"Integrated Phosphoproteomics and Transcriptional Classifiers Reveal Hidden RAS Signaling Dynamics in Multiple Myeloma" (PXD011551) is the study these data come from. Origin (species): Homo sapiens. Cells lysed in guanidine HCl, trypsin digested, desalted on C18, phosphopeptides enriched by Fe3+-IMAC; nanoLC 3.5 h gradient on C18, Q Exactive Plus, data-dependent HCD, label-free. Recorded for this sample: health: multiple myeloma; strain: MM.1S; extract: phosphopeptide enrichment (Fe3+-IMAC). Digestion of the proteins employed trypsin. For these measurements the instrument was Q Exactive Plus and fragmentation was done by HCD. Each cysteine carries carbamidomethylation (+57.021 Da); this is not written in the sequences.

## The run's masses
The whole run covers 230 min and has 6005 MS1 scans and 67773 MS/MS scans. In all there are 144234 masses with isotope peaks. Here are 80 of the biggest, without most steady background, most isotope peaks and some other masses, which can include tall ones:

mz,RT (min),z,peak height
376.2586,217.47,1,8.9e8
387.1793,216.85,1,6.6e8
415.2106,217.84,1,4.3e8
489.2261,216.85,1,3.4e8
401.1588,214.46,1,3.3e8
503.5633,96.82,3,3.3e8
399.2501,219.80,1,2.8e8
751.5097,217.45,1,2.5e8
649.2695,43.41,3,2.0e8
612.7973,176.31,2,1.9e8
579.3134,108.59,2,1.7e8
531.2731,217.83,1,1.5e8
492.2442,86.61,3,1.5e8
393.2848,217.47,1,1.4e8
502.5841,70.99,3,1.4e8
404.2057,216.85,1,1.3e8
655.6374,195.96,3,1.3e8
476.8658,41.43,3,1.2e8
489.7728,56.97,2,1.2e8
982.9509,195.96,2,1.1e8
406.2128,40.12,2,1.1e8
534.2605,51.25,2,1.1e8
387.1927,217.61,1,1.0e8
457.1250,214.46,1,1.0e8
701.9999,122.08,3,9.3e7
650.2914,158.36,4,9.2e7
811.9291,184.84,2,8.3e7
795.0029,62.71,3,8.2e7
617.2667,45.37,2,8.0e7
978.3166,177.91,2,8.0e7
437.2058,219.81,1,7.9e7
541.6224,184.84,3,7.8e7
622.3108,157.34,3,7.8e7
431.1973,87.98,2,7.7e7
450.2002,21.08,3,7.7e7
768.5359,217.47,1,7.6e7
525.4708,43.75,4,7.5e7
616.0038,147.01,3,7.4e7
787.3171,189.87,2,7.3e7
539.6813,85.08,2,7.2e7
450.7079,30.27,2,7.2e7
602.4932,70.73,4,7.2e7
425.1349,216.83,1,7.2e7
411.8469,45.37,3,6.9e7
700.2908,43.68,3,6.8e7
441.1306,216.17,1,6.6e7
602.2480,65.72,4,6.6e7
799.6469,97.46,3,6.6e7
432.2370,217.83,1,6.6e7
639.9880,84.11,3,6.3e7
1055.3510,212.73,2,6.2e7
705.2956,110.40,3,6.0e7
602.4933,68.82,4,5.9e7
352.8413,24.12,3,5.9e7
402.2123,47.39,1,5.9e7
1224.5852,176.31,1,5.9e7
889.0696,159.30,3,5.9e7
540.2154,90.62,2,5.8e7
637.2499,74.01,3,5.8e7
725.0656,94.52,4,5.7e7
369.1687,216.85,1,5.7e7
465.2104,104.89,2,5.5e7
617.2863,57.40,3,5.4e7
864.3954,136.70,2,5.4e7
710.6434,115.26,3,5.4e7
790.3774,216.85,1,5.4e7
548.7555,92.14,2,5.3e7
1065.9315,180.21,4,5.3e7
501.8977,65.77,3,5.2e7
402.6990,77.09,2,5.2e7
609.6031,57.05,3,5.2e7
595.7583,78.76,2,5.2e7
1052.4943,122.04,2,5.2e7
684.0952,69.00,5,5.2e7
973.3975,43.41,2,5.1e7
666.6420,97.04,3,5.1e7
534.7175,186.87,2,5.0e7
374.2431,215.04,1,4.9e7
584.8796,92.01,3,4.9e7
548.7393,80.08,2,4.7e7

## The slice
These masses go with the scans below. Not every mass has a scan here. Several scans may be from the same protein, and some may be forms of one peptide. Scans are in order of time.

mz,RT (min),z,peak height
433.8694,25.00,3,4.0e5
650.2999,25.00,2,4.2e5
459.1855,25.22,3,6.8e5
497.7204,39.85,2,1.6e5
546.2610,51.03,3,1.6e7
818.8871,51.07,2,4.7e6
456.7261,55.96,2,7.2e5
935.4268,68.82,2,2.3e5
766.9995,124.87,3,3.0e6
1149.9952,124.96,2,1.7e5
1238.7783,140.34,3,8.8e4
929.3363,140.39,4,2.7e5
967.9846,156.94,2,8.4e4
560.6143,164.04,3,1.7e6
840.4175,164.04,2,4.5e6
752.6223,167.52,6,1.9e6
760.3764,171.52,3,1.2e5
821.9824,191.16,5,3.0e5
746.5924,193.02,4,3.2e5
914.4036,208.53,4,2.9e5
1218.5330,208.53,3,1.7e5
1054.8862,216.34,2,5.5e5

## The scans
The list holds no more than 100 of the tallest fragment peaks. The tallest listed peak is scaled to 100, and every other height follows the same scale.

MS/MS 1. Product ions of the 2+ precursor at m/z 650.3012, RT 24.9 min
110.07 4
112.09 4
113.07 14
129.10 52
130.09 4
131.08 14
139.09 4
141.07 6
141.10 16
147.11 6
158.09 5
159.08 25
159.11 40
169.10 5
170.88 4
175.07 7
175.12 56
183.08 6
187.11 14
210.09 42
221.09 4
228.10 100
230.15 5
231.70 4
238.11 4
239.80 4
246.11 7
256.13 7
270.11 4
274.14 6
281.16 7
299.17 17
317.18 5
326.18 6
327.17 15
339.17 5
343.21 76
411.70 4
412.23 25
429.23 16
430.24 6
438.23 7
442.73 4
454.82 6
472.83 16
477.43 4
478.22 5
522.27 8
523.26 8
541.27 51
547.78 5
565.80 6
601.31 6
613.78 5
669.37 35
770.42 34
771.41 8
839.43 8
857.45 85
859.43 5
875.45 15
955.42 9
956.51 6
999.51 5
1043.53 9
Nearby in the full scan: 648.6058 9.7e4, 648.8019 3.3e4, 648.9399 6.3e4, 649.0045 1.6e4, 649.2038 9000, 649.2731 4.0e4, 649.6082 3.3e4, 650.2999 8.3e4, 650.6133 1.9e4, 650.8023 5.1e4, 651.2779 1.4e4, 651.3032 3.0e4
Peak annotations: 175.12 = y1+ +R; 343.21 = y3+ +PA; 955.42 = y8+; 478.22 = y8++; 159.08 = b2+ +AS; 246.11 = b3+ +S; 158.09 = y1-NH3+; 326.18 = y3-NH3+; 412.23 = y4-H3PO4+; 541.27 = y5-H3PO4+; 669.37 = y6-H3PO4+; 770.42 = y7-H3PO4+; 857.45 = y8-H3PO4+; 429.23 = y8-H3PO4++; 956.51 = y9-H3PO4+; 522.27 = y10-H3PO4++; 565.80 = y11-H3PO4++; 141.07 = b2-H2O+; 228.10 = b3-H2O+; 327.17 = b4-H2O+; 131.08 = a2+; 601.31 = prec-H3PO4++; 141.10 = int PA-CO; 159.11 = int SV-CO; 169.10 = int PA; 175.07 = int SS; 187.11 = int SV; 230.15 = int TK; 256.13 = int SSV-H2O; 274.14 = int SSV; 299.17 = int STK-H2O; 317.18 = int STK; 112.09 = immonium R-NH3
Interpretation: ASSVSTKES[Phospho]PAR
Confidence: high
From: Treacle protein (TCOF1, Q13428)

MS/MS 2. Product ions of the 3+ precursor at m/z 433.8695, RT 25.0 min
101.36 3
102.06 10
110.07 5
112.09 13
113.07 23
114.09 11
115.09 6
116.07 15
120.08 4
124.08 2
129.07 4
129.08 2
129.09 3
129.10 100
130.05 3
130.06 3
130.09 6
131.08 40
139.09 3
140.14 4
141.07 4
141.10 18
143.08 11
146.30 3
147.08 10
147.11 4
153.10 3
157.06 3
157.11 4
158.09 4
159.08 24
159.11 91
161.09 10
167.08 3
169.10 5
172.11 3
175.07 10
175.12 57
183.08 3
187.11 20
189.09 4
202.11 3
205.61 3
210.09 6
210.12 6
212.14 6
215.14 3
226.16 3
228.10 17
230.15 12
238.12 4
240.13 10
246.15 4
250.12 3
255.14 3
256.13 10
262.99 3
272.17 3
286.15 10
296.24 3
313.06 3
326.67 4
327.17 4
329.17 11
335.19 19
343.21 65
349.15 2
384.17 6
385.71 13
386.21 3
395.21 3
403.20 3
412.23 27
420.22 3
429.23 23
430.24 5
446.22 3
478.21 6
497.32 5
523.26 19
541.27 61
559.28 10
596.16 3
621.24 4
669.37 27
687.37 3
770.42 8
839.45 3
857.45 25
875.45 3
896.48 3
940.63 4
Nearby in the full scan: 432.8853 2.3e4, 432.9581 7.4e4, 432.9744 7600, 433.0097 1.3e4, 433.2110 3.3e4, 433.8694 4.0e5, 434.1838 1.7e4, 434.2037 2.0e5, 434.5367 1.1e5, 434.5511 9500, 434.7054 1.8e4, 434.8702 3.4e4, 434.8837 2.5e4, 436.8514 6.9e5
Same neutral mass as scan 1, at another charge and at about the same time. The peaks in common include scan 1's b2+, y1+, y3+ and y8++.
Peak annotations: 175.12 = y1+ +R; 246.15 = y2+ +A; 343.21 = y3+ +P; 172.11 = y3++; 384.17 = y6++ +KES[Phospho]; 478.21 = y8++ +ST; 159.08 = b2+ +AS; 157.11 = y1-H2O+; 158.09 = y1-NH3+; 412.23 = y4-H3PO4+; 541.27 = y5-H3PO4+; 621.24 = y5-H2O+; 669.37 = y6-H3PO4+; 335.19 = y6-H3PO4++; 385.71 = y7-H3PO4++; 857.45 = y8-H3PO4+; 429.23 = y8-H3PO4++; 141.07 = b2-H2O+; 228.10 = b3-H2O+; 327.17 = b4-H2O+; 131.08 = a2+; 141.10 = int PA-CO; 147.08 = int SS-CO; 157.06 = int SS-H2O; 159.11 = int SV-CO; 161.09 = int ST-CO; 169.10 = int PA; 175.07 = int SS; 187.11 = int SV; 189.09 = int ST; 212.14 = int TK-H2O; 230.15 = int TK; 446.22 = int STKE; 102.06 = immonium E; 112.09 = immonium R-NH3
Interpretation: ASSVSTKES[Phospho]PAR
Confidence: high
From: Treacle protein (TCOF1, Q13428)

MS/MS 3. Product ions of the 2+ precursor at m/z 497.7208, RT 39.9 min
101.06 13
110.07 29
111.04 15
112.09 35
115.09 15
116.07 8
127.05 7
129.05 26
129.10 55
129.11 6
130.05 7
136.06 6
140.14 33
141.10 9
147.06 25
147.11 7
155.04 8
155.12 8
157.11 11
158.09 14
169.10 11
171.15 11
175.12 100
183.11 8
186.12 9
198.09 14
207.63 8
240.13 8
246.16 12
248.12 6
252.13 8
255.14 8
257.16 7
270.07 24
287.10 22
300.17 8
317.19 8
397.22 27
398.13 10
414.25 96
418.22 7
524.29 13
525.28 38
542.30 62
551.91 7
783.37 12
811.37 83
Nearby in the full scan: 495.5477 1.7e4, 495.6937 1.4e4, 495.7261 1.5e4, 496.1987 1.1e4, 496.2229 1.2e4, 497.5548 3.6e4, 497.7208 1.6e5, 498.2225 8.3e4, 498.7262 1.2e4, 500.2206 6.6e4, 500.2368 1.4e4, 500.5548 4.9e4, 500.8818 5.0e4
Peak annotations: 175.12 = y1+ +R; 246.16 = y2+ +A; 317.19 = y3+ +A; 414.25 = y4+ +P; 207.63 = y4++; 542.30 = y5+ +Q; 157.11 = y1-H2O+; 158.09 = y1-NH3+; 300.17 = y3-NH3+; 397.22 = y4-NH3+; 525.28 = y5-NH3+; 783.37 = y8-H3PO4+; 183.11 = b2-H3PO4+; 240.13 = b3-H3PO4+; 141.10 = int PA-CO; 169.10 = int PA; 112.09 = immonium R-NH3
Interpretation: LS[Phospho]GDQPAAR
Confidence: high
From: Treacle protein (TCOF1, Q13428)

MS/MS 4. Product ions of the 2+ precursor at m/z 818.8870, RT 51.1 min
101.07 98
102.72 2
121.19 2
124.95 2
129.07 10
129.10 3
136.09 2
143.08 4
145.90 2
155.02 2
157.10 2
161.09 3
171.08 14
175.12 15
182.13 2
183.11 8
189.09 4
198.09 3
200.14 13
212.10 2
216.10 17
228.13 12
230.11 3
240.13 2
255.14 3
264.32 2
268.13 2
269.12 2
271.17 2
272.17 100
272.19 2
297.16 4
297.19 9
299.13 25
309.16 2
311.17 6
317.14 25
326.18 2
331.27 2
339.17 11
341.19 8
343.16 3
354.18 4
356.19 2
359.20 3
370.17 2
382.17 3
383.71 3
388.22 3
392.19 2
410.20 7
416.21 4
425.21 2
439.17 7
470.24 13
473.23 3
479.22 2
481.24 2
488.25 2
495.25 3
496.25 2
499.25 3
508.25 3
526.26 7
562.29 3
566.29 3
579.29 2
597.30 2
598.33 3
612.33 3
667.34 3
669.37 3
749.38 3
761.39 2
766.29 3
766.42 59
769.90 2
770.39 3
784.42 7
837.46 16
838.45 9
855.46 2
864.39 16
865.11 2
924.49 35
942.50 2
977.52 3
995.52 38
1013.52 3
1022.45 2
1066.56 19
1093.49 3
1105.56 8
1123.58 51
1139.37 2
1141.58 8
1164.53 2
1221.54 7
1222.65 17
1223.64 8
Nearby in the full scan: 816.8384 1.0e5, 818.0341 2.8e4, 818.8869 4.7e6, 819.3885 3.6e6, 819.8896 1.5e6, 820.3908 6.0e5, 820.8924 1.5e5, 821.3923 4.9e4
Peak annotations: 175.12 = y1+ +R; 272.17 = y2+ +P; 439.17 = y3+ +S[Phospho]; 864.39 = y7+; 1022.45 = y9+ +SA; 1093.49 = y10+ +A; 1164.53 = y11+ +A; 189.09 = b2+ +TS; 317.14 = b3+ +Q; 416.21 = b4+ +V; 255.14 = y2-NH3+; 341.19 = y3-H3PO4+; 470.24 = y4-H3PO4+; 598.33 = y5-H3PO4+; 669.37 = y6-H3PO4+; 766.42 = y7-H3PO4+; 837.46 = y8-H3PO4+; 924.49 = y9-H3PO4+; 995.52 = y10-H3PO4+; 1066.56 = y11-H3PO4+; 1123.58 = y12-H3PO4+; 562.29 = y12-H3PO4++; 1222.65 = y13-H3PO4+; 171.08 = b2-H2O+; 299.13 = b3-H2O+; 526.26 = b6-H2O+; 597.30 = b7-H2O+; 161.09 = a2+; 388.22 = a4+; 769.90 = prec-H3PO4++; 129.07 = int GA; 129.10 = int VG-CO; 143.08 = int AA; 157.10 = int VG; 198.09 = int SQ-H2O; 200.14 = int AK; 212.10 = int AAS-H2O; 216.10 = int SQ; 228.13 = int QV; 230.11 = int AAS; 240.13 = int APA; 297.19 = int PAK; 356.19 = int QVGA; 101.07 = immonium Q; 770.39 = prec-H3PO4++ 13C
Interpretation: TSQVGAASAPAKES[Phospho]PR
Confidence: high
From: Treacle protein (TCOF1, Q13428)

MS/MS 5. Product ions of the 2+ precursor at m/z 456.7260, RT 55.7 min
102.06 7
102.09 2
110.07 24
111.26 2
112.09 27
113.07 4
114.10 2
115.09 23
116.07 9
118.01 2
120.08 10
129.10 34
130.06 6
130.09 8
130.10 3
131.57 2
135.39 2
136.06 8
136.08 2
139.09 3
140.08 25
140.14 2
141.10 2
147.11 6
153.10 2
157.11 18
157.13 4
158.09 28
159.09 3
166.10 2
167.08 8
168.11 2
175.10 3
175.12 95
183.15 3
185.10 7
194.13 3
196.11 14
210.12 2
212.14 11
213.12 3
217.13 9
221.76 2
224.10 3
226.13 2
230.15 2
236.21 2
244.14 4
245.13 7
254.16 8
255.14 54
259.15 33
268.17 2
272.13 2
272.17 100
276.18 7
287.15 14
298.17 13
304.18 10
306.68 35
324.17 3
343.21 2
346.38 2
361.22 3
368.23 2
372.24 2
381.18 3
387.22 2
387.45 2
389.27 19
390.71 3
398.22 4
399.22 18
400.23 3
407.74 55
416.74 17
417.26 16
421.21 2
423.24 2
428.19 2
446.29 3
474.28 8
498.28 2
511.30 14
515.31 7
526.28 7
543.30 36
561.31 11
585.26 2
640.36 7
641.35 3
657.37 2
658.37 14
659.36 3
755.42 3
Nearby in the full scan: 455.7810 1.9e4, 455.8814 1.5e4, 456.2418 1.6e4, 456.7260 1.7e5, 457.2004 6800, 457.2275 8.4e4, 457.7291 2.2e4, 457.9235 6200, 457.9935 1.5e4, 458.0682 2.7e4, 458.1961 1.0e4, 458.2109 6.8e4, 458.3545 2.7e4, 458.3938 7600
Peak annotations: 175.12 = y1+ +R; 272.17 = y2+ +P; 304.18 = b2+ +RF; 417.26 = b3+ +I; 474.28 = b4+ +G; 157.11 = y1-H2O+; 158.09 = y1-NH3+; 254.16 = y2-H2O+; 255.14 = y2-NH3+; 398.22 = y4-H3PO4+; 511.30 = y5-H3PO4+; 287.15 = b2-NH3+; 400.23 = b3-NH3+; 543.30 = b5-H3PO4+; 640.36 = b6-H3PO4+; 276.18 = a2+; 389.27 = a3+; 446.29 = a4+; 407.74 = prec-H3PO4++; 112.09 = immonium R-NH3; 120.08 = immonium F
Interpretation: RFIGS[Phospho]PR
Confidence: high
From: Ribosomal protein S6 kinase beta-1 (RPS6KB1, P23443)

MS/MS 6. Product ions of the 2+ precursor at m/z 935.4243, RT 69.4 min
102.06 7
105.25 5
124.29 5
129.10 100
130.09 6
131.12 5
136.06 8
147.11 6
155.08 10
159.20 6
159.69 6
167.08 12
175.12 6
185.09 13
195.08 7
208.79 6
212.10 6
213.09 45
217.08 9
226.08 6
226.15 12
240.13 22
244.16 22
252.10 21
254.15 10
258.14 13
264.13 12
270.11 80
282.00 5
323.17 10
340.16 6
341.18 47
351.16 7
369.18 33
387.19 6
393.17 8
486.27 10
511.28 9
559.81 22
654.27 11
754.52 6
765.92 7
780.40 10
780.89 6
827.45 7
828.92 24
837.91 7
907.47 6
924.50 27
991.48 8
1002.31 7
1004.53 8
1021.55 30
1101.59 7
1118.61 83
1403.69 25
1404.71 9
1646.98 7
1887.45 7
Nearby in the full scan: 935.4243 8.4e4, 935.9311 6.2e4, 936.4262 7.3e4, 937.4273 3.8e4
Peak annotations: 147.11 = y1+ +K; 486.27 = y4+ +PNQ; 827.45 = y7+ +GRQ; 924.50 = y8+ +P; 1021.55 = y9+ +P; 511.28 = y9++; 1118.61 = y10+ +P; 559.81 = y10++; 213.09 = b2+ +DP; 270.11 = b3+ +G; 369.18 = b4+ +V; 129.10 = y1-H2O+; 130.09 = y1-NH3+; 258.14 = y2-NH3+; 907.47 = y8-NH3+; 1004.53 = y9-NH3+; 1101.59 = y10-NH3+; 1403.69 = y13-H3PO4+; 780.40 = y15-H3PO4++; 828.92 = y16-H3PO4++; 195.08 = b2-H2O+; 252.10 = b3-H2O+; 351.16 = b4-H2O+; 654.27 = b7-H3PO4+; 185.09 = a2+; 341.18 = a4+; 155.08 = int PG; 212.10 = int PN; 217.08 = int SE; 254.15 = int PGV; 102.06 = immonium E
Interpretation: DPGVSES[Phospho]PPPGRQPNQK
Confidence: fairly high
From: Pro-interleukin-16 (IL16, Q14005)

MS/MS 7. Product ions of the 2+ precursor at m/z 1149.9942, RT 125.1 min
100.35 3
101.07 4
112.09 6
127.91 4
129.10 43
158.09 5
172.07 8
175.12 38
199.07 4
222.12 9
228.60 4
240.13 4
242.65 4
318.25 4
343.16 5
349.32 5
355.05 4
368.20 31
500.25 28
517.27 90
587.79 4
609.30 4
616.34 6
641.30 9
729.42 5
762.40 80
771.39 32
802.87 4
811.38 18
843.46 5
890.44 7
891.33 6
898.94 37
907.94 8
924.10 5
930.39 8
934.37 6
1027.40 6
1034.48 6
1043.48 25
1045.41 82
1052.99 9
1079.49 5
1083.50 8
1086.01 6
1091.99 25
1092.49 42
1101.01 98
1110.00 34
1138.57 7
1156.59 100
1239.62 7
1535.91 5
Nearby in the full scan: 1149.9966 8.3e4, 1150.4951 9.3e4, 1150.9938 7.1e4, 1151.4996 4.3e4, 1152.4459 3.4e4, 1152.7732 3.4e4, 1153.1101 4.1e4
Peak annotations: 175.12 = y1+ +R; 517.27 = y5+; 616.34 = y6+ +V; 729.42 = y7+ +L; 843.46 = y8+ +N; 1156.59 = y11+ +PSE; 811.38 = y15++; 891.33 = b9+; 158.09 = y1-NH3+; 500.25 = y5-NH3+; 1138.57 = y11-H2O+; 1239.62 = y12-H3PO4+; 762.40 = y15-H3PO4++; 802.87 = y15-NH3++; 898.94 = y18-H3PO4++; 1043.48 = y21-H3PO4++; 1045.41 = b11-H3PO4+; 1101.01 = prec-H3PO4++; 343.16 = int PSSA; 112.09 = immonium R-NH3
Interpretation: DSSDSADGRAT[Phospho]PSENLVPSSAR
Confidence: high
From: Cleavage and polyadenylation specificity factor subunit 7 (CPSF7, Q8N684)

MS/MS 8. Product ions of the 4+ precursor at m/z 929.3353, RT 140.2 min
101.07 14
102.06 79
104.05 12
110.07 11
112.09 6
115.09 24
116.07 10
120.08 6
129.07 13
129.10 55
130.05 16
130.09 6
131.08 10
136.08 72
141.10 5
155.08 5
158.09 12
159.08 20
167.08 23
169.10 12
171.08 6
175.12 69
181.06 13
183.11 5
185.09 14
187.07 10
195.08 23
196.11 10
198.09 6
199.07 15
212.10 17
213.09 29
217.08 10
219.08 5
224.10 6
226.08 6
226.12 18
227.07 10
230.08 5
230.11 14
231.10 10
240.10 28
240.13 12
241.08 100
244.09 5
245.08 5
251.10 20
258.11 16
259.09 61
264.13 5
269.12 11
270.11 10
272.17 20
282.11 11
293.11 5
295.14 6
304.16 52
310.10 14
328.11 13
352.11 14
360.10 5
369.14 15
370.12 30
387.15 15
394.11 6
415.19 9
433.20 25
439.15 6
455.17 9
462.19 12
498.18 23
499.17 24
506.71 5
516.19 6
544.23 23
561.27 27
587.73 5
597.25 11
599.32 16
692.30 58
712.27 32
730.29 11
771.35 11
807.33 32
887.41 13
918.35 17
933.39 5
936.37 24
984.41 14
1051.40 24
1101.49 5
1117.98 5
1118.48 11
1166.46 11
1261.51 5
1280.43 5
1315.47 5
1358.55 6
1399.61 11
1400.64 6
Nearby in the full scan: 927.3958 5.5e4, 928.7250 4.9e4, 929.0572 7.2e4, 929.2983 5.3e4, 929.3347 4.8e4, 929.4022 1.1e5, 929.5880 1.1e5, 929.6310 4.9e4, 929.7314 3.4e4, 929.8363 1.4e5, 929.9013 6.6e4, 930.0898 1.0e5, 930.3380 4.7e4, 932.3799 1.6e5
Peak annotations: 175.12 = y1+ +R; 304.16 = y2+ +E; 433.20 = y3+ +E; 561.27 = y4+ +Q; 692.30 = y5+ +M; 807.33 = y6+ +D; 936.37 = y7+ +E; 1051.40 = y8+ +D; 258.11 = b2+ +QE; 387.15 = b3+ +E; 516.19 = b4+ +E; 730.29 = b6+ +VD; 158.09 = y1-NH3+; 415.19 = y3-H2O+; 544.23 = y4-NH3+; 918.35 = y7-H2O+; 240.10 = b2-H2O+; 241.08 = b2-NH3+; 369.14 = b3-H2O+; 370.12 = b3-NH3+; 498.18 = b4-H2O+; 499.17 = b4-NH3+; 597.25 = b5-H2O+; 712.27 = b6-H2O+; 101.07 = a1+; 230.11 = a2+; 159.08 = int EG-CO; 187.07 = int EG; 217.08 = int DE-CO; 226.08 = int EN-H2O; 227.07 = int DE-H2O; 230.08 = int ND; 231.10 = int EE-CO; 244.09 = int EN; 245.08 = int DE; 259.09 = int EE; 293.11 = int YE; 360.10 = int DDE; 102.06 = immonium E; 104.05 = immonium M; 112.09 = immonium R-NH3; 136.08 = immonium Y
Interpretation: QEEEVDYES[Phospho]EEEEEREGEENDDEDMQEER
Confidence: fairly high
From: DNA-directed RNA polymerase I subunit RPA1 (POLR1A, O95602)

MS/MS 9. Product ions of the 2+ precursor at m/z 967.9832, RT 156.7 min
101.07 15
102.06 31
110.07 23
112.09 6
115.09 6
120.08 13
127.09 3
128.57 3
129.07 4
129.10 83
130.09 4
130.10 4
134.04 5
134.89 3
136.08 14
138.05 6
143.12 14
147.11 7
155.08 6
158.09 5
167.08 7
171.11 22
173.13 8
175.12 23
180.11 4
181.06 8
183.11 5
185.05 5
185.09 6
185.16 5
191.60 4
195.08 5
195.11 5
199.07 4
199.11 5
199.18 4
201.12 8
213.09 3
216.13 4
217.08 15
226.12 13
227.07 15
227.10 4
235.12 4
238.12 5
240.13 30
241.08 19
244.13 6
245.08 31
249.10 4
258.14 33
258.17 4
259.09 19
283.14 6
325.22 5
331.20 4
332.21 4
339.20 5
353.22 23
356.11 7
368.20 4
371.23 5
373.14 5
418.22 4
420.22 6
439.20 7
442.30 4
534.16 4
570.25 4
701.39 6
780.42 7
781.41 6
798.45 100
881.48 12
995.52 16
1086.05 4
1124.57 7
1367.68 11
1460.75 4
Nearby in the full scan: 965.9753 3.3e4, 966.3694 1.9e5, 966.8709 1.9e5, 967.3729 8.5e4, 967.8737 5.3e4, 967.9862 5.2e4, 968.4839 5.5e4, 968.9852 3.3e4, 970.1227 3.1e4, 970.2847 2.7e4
Peak annotations: 175.12 = y1+ +R; 420.22 = y4+ +SGT; 701.39 = y7+ +PAL; 798.45 = y8+ +P; 171.11 = b2+ +GL; 258.14 = b3+ +S; 371.23 = b4+ +L; 158.09 = y1-NH3+; 881.48 = y9-H3PO4+; 995.52 = y10-H3PO4+; 1124.57 = y11-H3PO4+; 1367.68 = y13-H3PO4+; 240.13 = b3-H2O+; 353.22 = b4-H2O+; 143.12 = a2+; 102.06 = immonium E; 112.09 = immonium R-NH3
Interpretation: GLSLVDKENT[Phospho]PPALSGTR
Confidence: high
From: Ribonucleoside-diphosphate reductase subunit M2 (RRM2, P31350)

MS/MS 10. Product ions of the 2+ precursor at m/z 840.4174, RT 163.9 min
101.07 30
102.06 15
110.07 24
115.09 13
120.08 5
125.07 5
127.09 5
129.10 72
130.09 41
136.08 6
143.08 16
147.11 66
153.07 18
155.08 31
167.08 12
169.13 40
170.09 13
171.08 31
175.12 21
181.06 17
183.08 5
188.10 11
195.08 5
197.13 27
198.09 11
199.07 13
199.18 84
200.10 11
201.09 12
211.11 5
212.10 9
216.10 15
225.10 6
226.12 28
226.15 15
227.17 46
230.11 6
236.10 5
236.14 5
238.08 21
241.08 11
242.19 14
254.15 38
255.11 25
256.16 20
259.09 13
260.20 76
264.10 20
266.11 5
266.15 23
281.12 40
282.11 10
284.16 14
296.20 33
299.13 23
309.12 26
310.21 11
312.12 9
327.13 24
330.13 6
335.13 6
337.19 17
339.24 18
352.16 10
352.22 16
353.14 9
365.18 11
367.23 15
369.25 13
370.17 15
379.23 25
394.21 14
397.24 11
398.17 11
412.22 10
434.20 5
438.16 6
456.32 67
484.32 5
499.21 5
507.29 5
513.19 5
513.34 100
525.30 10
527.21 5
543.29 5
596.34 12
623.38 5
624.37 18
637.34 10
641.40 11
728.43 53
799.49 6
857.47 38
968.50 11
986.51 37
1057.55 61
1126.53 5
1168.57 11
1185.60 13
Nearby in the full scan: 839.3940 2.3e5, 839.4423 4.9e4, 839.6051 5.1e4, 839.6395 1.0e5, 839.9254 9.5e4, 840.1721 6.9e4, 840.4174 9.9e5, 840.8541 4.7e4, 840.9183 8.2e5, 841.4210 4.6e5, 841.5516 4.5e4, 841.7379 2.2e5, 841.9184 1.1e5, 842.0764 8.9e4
Peak annotations: 147.11 = y1+ +K; 260.20 = y2+ +L; 456.32 = y4+ +PV; 513.34 = y5+ +G; 641.40 = y6+ +Q; 728.43 = y7+ +S; 857.47 = y8+ +E; 986.51 = y9+ +E; 1057.55 = y10+ +A; 227.17 = b2+ +LL; 129.10 = y1-H2O+; 130.09 = y1-NH3+; 242.19 = y2-H2O+; 624.37 = y6-NH3+; 968.50 = y9-H2O+; 1168.57 = y11-NH3+; 296.20 = b3-H3PO4+; 397.24 = b4-H3PO4+; 525.30 = b5-H3PO4+; 596.34 = b6-H3PO4+; 1126.53 = b11-H3PO4+; 199.18 = a2+; 127.09 = int GP-CO; 155.08 = int GP; 169.13 = int PV-CO; 183.08 = int AE-H2O; 188.10 = int SQ-CO; 197.13 = int PV; 198.09 = int SQ-H2O; 200.10 = int QA; 201.09 = int AE; 212.10 = int TQ-H2O; 216.10 = int SQ; 230.11 = int TQ; 241.08 = int EE-H2O; 254.15 = int GPV; 259.09 = int EE; 310.21 = int PVL; 312.12 = int AEE-H2O; 330.13 = int AEE; 367.23 = int GPVL; 370.17 = int SQGP; 101.07 = immonium Q; 102.06 = immonium E
Interpretation: LLS[Phospho]TQAEESQGPVLK
Confidence: fairly high
Other contenders: LLST[Phospho]QAEESQGPVLK [very low]
Same sequence; the site is what is uncertain.
From: Pro-interleukin-16 (IL16, Q14005)

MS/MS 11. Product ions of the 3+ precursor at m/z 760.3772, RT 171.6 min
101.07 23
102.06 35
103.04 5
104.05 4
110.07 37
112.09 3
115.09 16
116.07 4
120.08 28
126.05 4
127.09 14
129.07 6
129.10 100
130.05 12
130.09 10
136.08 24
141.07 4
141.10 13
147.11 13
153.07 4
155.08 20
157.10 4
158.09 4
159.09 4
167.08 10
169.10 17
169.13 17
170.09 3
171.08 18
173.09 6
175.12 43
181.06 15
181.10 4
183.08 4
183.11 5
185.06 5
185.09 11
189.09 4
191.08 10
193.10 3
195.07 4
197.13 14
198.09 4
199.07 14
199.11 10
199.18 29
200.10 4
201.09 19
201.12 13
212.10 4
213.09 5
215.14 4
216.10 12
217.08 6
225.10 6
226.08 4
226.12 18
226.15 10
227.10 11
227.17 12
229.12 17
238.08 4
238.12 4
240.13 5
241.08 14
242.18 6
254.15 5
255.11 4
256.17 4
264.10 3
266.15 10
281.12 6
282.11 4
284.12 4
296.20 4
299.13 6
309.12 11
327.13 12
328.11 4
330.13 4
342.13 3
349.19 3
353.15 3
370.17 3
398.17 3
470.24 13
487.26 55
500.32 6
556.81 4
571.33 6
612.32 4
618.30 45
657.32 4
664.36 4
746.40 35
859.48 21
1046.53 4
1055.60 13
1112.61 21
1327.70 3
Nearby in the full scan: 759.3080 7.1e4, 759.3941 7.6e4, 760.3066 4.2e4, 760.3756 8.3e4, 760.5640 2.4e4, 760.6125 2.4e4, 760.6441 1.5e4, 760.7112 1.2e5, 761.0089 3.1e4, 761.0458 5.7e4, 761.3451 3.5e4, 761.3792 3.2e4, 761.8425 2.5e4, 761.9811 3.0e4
Compared with scan 10, this peptide measures about 599.29 Da heavier. Recurring here: scan 10's b2+. Shifted by that mass: that scan's y1+ to 746.40 (y6+ here), y2+ to 859.48 (y7+ here), y4+ to 1055.60 (y9+ here), y5+ to 1112.61 (y10+ here), y7+ to 1327.70 (y12+ here).
Peak annotations: 175.12 = y1+ +R; 487.26 = y4+ +PSQ; 618.30 = y5+ +M; 746.40 = y6+ +K; 859.48 = y7+ +L; 1055.60 = y9+ +PV; 1112.61 = y10+ +G; 556.81 = y10++; 1327.70 = y12+ +SQ; 664.36 = y12++; 227.17 = b2+ +LL; 158.09 = y1-NH3+; 470.24 = y4-NH3+; 612.32 = y11-NH3++; 296.20 = b3-H3PO4+; 199.18 = a2+; 254.15 = int GPV; 330.13 = int AEE; 370.17 = int SQGP; 101.07 = immonium Q; 102.06 = immonium E; 104.05 = immonium M; 112.09 = immonium R-NH3
Interpretation: LLS[Phospho]TQAEESQGPVLKMPSQR
Confidence: medium
Other contenders: LLST[Phospho]QAEESQGPVLKMPSQR [very low]
Same sequence; the site is what is uncertain.
From: Pro-interleukin-16 (IL16, Q14005)

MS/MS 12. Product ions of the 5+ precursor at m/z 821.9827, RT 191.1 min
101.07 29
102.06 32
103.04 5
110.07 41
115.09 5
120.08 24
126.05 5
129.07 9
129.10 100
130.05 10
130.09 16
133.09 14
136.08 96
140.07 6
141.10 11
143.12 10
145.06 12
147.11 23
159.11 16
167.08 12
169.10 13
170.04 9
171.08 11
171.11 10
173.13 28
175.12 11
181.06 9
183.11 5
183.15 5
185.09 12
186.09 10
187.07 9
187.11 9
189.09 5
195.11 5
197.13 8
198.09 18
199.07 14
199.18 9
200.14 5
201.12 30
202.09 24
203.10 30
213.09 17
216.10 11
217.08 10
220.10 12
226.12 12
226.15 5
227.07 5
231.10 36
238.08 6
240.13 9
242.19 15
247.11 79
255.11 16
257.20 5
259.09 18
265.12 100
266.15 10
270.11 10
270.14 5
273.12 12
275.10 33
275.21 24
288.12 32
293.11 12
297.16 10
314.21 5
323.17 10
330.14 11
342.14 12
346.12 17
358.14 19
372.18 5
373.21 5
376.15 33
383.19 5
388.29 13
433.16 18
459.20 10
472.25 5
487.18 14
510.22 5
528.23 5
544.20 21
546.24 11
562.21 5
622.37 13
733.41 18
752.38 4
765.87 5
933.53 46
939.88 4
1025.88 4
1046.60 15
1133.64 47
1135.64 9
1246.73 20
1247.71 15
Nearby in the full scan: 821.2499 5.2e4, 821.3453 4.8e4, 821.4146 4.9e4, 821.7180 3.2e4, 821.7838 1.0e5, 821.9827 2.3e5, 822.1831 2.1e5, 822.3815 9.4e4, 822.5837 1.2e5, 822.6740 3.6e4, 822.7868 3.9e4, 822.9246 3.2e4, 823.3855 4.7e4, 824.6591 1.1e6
Peak annotations: 147.11 = y1+ +K; 275.21 = y2+ +K; 388.29 = y3+ +L; 733.41 = y6+ +SEE; 933.53 = y8+ +LS; 1046.60 = y9+ +L; 1133.64 = y10+ +S; 1246.73 = y11+ +I; 293.11 = b2+ +EY; 129.10 = y1-H2O+; 130.09 = y1-NH3+; 257.20 = y2-H2O+; 275.10 = b2-H2O+; 376.15 = b3-H2O+; 562.21 = b5-H2O+; 102.06 = a1+; 265.12 = a2+; 255.11 = int QSG-H2O; 270.11 = int TEG-H2O; 273.12 = int QSG; 288.12 = int TEG; 314.21 = int ISL; 346.12 = int SEE; 372.18 = int EEL; 433.16 = int SSEE; 101.07 = immonium Q; 110.07 = immonium H; 136.08 = immonium Y
Interpretation: EYTEGLTEAKEDDDGDHSSLQSGQS[Phospho]VISLLSSEELKK selected as M+1
Confidence: very low
Other contenders: EYTEGLT[Phospho]EAKEDDDGDHSSLQSGQSVISLLSSEELKK selected as M+1 [very low]; EYTEGLTEAKEDDDGDHSSLQS[Phospho]GQSVISLLSSEELKK selected as M+1 [very low]; EYTEGLTEAKEDDDGDHSS[Phospho]LQSGQSVISLLSSEELKK selected as M+1 [very low]
Same sequence; the site is what is uncertain.
From: Pro-interleukin-16 (IL16, Q14005), if the peptide is right

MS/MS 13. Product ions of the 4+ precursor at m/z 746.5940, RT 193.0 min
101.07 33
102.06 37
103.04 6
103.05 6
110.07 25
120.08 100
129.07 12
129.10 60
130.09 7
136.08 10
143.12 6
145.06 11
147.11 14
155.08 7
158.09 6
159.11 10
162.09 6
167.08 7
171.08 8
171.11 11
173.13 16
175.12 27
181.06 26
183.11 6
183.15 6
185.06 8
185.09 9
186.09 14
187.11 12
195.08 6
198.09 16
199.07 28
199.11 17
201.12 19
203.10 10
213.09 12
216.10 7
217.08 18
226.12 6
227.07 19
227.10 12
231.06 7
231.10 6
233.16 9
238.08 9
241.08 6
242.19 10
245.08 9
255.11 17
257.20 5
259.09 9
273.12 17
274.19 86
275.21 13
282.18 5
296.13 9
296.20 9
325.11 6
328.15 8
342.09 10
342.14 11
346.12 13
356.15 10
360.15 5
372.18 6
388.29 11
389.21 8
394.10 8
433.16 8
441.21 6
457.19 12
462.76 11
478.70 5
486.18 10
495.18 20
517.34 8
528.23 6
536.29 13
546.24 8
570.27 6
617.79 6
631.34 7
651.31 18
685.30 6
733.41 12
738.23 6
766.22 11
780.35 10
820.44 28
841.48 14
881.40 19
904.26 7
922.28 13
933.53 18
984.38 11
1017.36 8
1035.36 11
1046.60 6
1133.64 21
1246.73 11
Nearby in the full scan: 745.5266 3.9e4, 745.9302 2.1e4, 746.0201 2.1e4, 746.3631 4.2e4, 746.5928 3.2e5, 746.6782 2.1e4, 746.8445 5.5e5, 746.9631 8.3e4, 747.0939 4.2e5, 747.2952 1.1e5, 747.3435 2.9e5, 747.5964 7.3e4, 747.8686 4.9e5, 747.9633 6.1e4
Peak annotations: 147.11 = y1+ +K; 388.29 = y3+ +LK; 517.34 = y4+ +E; 733.41 = y6+ +SE; 820.44 = y7+ +S; 933.53 = y8+ +L; 1046.60 = y9+ +L; 1133.64 = y10+ +S; 1246.73 = y11+ +I; 245.08 = b2+ +ED; 129.10 = y1-H2O+; 130.09 = y1-NH3+; 257.20 = y2-H2O+; 227.07 = b2-H2O+; 342.09 = b3-H2O+; 766.22 = b7-H2O+; 102.06 = a1+; 217.08 = a2+; 255.11 = int QSG-H2O; 273.12 = int QSG; 346.12 = int SEE; 360.15 = int SGQS; 433.16 = int SSEE; 101.07 = immonium Q; 110.07 = immonium H
Interpretation: EDDDGDHSS[Phospho]LQSGQSVISLLSSEELKK
Confidence: very low
Other contenders: EDDDGDHS[Phospho]SLQSGQSVISLLSSEELKK [very low]; EDDDGDHSSLQS[Phospho]GQSVISLLSSEELKK [very low]; EDDDGDHSSLQSGQS[Phospho]VISLLSSEELKK [very low]
Same sequence; the site is what is uncertain.
From: Pro-interleukin-16 (IL16, Q14005)

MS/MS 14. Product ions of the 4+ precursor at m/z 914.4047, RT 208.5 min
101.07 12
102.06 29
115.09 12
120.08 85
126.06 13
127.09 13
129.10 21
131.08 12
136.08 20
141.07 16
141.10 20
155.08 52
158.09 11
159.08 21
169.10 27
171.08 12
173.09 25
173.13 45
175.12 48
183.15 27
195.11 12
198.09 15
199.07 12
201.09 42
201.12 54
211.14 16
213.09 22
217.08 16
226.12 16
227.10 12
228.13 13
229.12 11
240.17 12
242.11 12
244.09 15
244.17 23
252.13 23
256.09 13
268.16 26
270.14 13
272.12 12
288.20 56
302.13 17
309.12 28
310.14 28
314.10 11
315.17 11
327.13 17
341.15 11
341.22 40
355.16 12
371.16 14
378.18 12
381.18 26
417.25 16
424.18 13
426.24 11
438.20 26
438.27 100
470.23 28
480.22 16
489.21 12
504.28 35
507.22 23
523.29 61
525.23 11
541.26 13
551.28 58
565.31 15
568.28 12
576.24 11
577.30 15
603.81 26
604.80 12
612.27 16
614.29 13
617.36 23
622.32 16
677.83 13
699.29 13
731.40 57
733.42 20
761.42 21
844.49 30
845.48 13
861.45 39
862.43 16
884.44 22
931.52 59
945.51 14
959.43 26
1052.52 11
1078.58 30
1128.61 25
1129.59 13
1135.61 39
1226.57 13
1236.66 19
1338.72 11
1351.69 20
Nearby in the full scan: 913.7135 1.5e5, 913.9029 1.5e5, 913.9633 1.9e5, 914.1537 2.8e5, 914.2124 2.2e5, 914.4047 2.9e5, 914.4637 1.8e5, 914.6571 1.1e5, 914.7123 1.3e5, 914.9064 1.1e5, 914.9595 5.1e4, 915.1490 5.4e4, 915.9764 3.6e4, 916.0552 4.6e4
Peak annotations: 175.12 = y1+ +R; 288.20 = y2+ +L; 417.25 = y3+ +E; 504.28 = y4+ +S; 617.36 = y5+ +L; 731.40 = y6+ +N; 844.49 = y7+ +L; 931.52 = y8+ +S; 1078.58 = y9+ +F; 1135.61 = y10+ +G; 1236.66 = y11+ +T; 1351.69 = y12+ +D; 862.43 = y16++; 158.09 = y1-NH3+; 327.13 = b4-H3PO4+; 424.18 = b5-H3PO4+; 525.23 = b6-H3PO4+; 612.27 = b7-H3PO4+; 699.29 = b8-H3PO4+; 102.06 = a1+; 159.08 = a2+; 302.13 = int AET; 315.17 = int SLN; 341.22 = int LNL; 120.08 = immonium F
Interpretation: EGAS[Phospho]PTSSSNEDSAANGSAETSALDTGFSLNLSELR selected as M+2
Confidence: medium
Other contenders: EGASPTSSSNEDS[Phospho]AANGSAETSALDTGFSLNLSELR selected as M+2 [very low]; EGASPTS[Phospho]SSNEDSAANGSAETSALDTGFSLNLSELR selected as M+2 [very low]; EGASPTSSSNEDSAANGS[Phospho]AETSALDTGFSLNLSELR selected as M+2 [very low]
Same sequence; the site is what is uncertain.
From: Pro-interleukin-16 (IL16, Q14005)

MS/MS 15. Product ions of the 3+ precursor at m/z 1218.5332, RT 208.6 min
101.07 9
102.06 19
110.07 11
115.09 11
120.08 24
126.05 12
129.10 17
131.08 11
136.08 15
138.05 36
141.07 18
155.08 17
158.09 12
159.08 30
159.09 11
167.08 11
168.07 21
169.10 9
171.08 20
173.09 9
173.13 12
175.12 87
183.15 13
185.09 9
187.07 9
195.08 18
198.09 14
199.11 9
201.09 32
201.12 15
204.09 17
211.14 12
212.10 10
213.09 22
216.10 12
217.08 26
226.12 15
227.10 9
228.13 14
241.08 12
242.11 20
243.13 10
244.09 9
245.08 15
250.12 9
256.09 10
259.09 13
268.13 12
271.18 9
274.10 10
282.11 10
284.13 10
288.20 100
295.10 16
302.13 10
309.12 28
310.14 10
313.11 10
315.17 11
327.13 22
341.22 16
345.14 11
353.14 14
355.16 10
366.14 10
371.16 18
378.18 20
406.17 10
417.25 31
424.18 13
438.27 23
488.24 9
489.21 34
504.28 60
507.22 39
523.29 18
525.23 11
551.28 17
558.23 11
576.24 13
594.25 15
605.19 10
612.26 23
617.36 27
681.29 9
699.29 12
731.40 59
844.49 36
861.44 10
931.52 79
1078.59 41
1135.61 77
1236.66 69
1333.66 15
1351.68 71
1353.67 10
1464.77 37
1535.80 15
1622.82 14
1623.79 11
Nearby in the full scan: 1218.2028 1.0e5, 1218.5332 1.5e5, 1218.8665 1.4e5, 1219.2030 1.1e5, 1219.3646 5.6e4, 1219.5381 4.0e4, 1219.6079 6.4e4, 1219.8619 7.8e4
Peak annotations: 175.12 = y1+ +R; 288.20 = y2+ +L; 417.25 = y3+ +E; 504.28 = y4+ +S; 617.36 = y5+ +L; 731.40 = y6+ +N; 844.49 = y7+ +L; 931.52 = y8+ +S; 1078.59 = y9+ +F; 1135.61 = y10+ +G; 1236.66 = y11+ +T; 1351.68 = y12+ +D; 1464.77 = y13+ +L; 1535.80 = y14+ +A; 187.07 = b2+ +EG; 158.09 = y1-NH3+; 271.18 = y2-NH3+; 327.13 = b4-H3PO4+; 424.18 = b5-H3PO4+; 525.23 = b6-H3PO4+; 605.19 = b6-H2O+; 612.26 = b7-H3PO4+; 699.29 = b8-H3PO4+; 102.06 = a1+; 159.08 = a2+; 173.09 = int AE-CO; 173.13 = int SL-CO; 198.09 = int GSA-H2O; 199.11 = int PT; 201.09 = int AE; 201.12 = int SL; 216.10 = int GSA; 217.08 = int DT; 228.13 = int LN; 243.13 = int EL; 244.09 = int NE; 245.08 = int ED; 284.13 = int AET-H2O; 302.13 = int AET; 315.17 = int SLN; 341.22 = int LNL; 345.14 = int DSAA; 120.08 = immonium F
Interpretation: EGAS[Phospho]PTSSSNEDSAANGSAETSALDTGFSLNLSELR selected as M+1
Confidence: very low
Other contenders: EGASPTSSSNEDS[Phospho]AANGSAETSALDTGFSLNLSELR selected as M+1 [very low]; EGASPTSSS[Phospho]NEDSAANGSAETSALDTGFSLNLSELR selected as M+1 [very low]; EGASPTSS[Phospho]SNEDSAANGSAETSALDTGFSLNLSELR selected as M+1 [very low]
Same sequence; the site is what is uncertain.
From: Pro-interleukin-16 (IL16, Q14005), if the peptide is right

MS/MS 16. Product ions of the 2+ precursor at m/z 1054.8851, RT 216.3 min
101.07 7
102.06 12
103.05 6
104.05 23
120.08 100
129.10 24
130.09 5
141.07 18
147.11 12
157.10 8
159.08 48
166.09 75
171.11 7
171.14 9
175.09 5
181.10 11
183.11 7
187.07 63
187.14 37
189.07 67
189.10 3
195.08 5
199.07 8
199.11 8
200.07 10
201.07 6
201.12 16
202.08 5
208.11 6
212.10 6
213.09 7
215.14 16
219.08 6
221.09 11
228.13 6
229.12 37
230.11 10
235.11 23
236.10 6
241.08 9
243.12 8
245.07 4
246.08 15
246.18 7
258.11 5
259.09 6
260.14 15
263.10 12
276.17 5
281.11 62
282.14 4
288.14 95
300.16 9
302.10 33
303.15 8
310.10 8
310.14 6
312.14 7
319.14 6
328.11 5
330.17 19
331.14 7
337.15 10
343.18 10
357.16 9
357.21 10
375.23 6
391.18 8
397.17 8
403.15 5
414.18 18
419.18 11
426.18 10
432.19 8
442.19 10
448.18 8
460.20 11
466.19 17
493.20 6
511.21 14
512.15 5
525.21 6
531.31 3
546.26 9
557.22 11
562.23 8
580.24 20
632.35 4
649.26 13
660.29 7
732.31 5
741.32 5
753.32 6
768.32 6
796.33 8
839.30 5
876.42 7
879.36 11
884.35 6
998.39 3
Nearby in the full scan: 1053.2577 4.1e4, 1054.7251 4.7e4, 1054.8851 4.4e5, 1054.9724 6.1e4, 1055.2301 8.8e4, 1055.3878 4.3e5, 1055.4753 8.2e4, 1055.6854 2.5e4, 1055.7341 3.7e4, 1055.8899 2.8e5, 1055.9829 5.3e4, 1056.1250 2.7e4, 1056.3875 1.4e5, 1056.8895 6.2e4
Peak annotations: 166.09 = y1+ +F; 281.11 = y2+ +D; 189.07 = b2+ +MG; 288.14 = b3+ +V; 419.18 = b4+ +M; 263.10 = y2-H2O+; 260.14 = a3+; 391.18 = a4+; 302.10 = int DAD; 330.17 = int TLD; 442.19 = int PTEN; 102.06 = immonium E; 104.05 = immonium M; 120.08 = immonium F
Interpretation: MGVMSS[Phospho]PTENS[Phospho]FTLDADF
Confidence: very low
Other contenders: MGVMSS[Phospho]PTENSFT[Phospho]LDADF [very low]; MGVMSS[Phospho]PT[Phospho]ENSFTLDADF [very low]; MGVMS[Phospho]S[Phospho]PTENSFTLDADF [very low]
Same sequence; the site is what is uncertain.
From: Ribonucleoside-diphosphate reductase subunit M2 (RRM2, P31350), if the peptide is right

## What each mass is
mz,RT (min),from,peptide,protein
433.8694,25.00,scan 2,ASSVSTKES[Phospho]PAR,TCOF1
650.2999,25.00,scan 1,ASSVSTKES[Phospho]PAR,TCOF1
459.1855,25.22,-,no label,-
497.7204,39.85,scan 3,LS[Phospho]GDQPAAR,TCOF1
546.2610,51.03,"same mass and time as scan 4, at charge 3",TSQVGAASAPAKES[Phospho]PR,TCOF1
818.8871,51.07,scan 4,TSQVGAASAPAKES[Phospho]PR,TCOF1
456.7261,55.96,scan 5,RFIGS[Phospho]PR,RPS6KB1
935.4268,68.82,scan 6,DPGVSES[Phospho]PPPGRQPNQK,IL16
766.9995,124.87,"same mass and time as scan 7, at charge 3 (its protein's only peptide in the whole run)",DSSDSADGRAT[Phospho]PSENLVPSSAR,CPSF7 (rests on one peptide)
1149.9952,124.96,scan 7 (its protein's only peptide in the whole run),DSSDSADGRAT[Phospho]PSENLVPSSAR,CPSF7 (rests on one peptide)
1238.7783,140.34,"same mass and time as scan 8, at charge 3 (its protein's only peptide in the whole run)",QEEEVDYES[Phospho]EEEEEREGEENDDEDMQEER,POLR1A (rests on one peptide)
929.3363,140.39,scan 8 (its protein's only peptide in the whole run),QEEEVDYES[Phospho]EEEEEREGEENDDEDMQEER,POLR1A (rests on one peptide)
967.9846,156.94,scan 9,GLSLVDKENT[Phospho]PPALSGTR,RRM2
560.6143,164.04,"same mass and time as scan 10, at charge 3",LLS[Phospho]TQAEESQGPVLK (site uncertain),IL16
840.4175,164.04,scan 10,LLS[Phospho]TQAEESQGPVLK (site uncertain),IL16
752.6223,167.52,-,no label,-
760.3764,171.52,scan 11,LLS[Phospho]TQAEESQGPVLKMPSQR (site uncertain),IL16
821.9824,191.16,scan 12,EYTEGLTEAKEDDDGDHSSLQSGQS[Phospho]VISLLSSEELKK selected as M+1 (only a guess),"IL16, if the peptide is right"
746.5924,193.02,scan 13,EDDDGDHSS[Phospho]LQSGQSVISLLSSEELKK (site uncertain),IL16
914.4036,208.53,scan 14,EGAS[Phospho]PTSSSNEDSAANGSAETSALDTGFSLNLSELR selected as M+2 (site uncertain),IL16
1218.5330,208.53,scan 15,EGAS[Phospho]PTSSSNEDSAANGSAETSALDTGFSLNLSELR selected as M+1 (only a guess),"IL16, if the peptide is right"
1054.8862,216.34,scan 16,MGVMSS[Phospho]PTENS[Phospho]FTLDADF (only a guess),"RRM2, if the peptide is right"

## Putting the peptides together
- Scans 1, 2, 3 and 4: 3 peptides of Treacle protein (TCOF1, Q13428). These scans cover residues 225-236, 368-383 and 1349-1357 of its 1488 residues.
- Scans 6, 10, 11, 13 and 14: 5 peptides of Pro-interleukin-16 (IL16, Q14005). These scans cover residues 916-932, 944-963, 1020-1055 and 1066-1092 of its 1332 residues. Scans 12 and 15 may belong here too.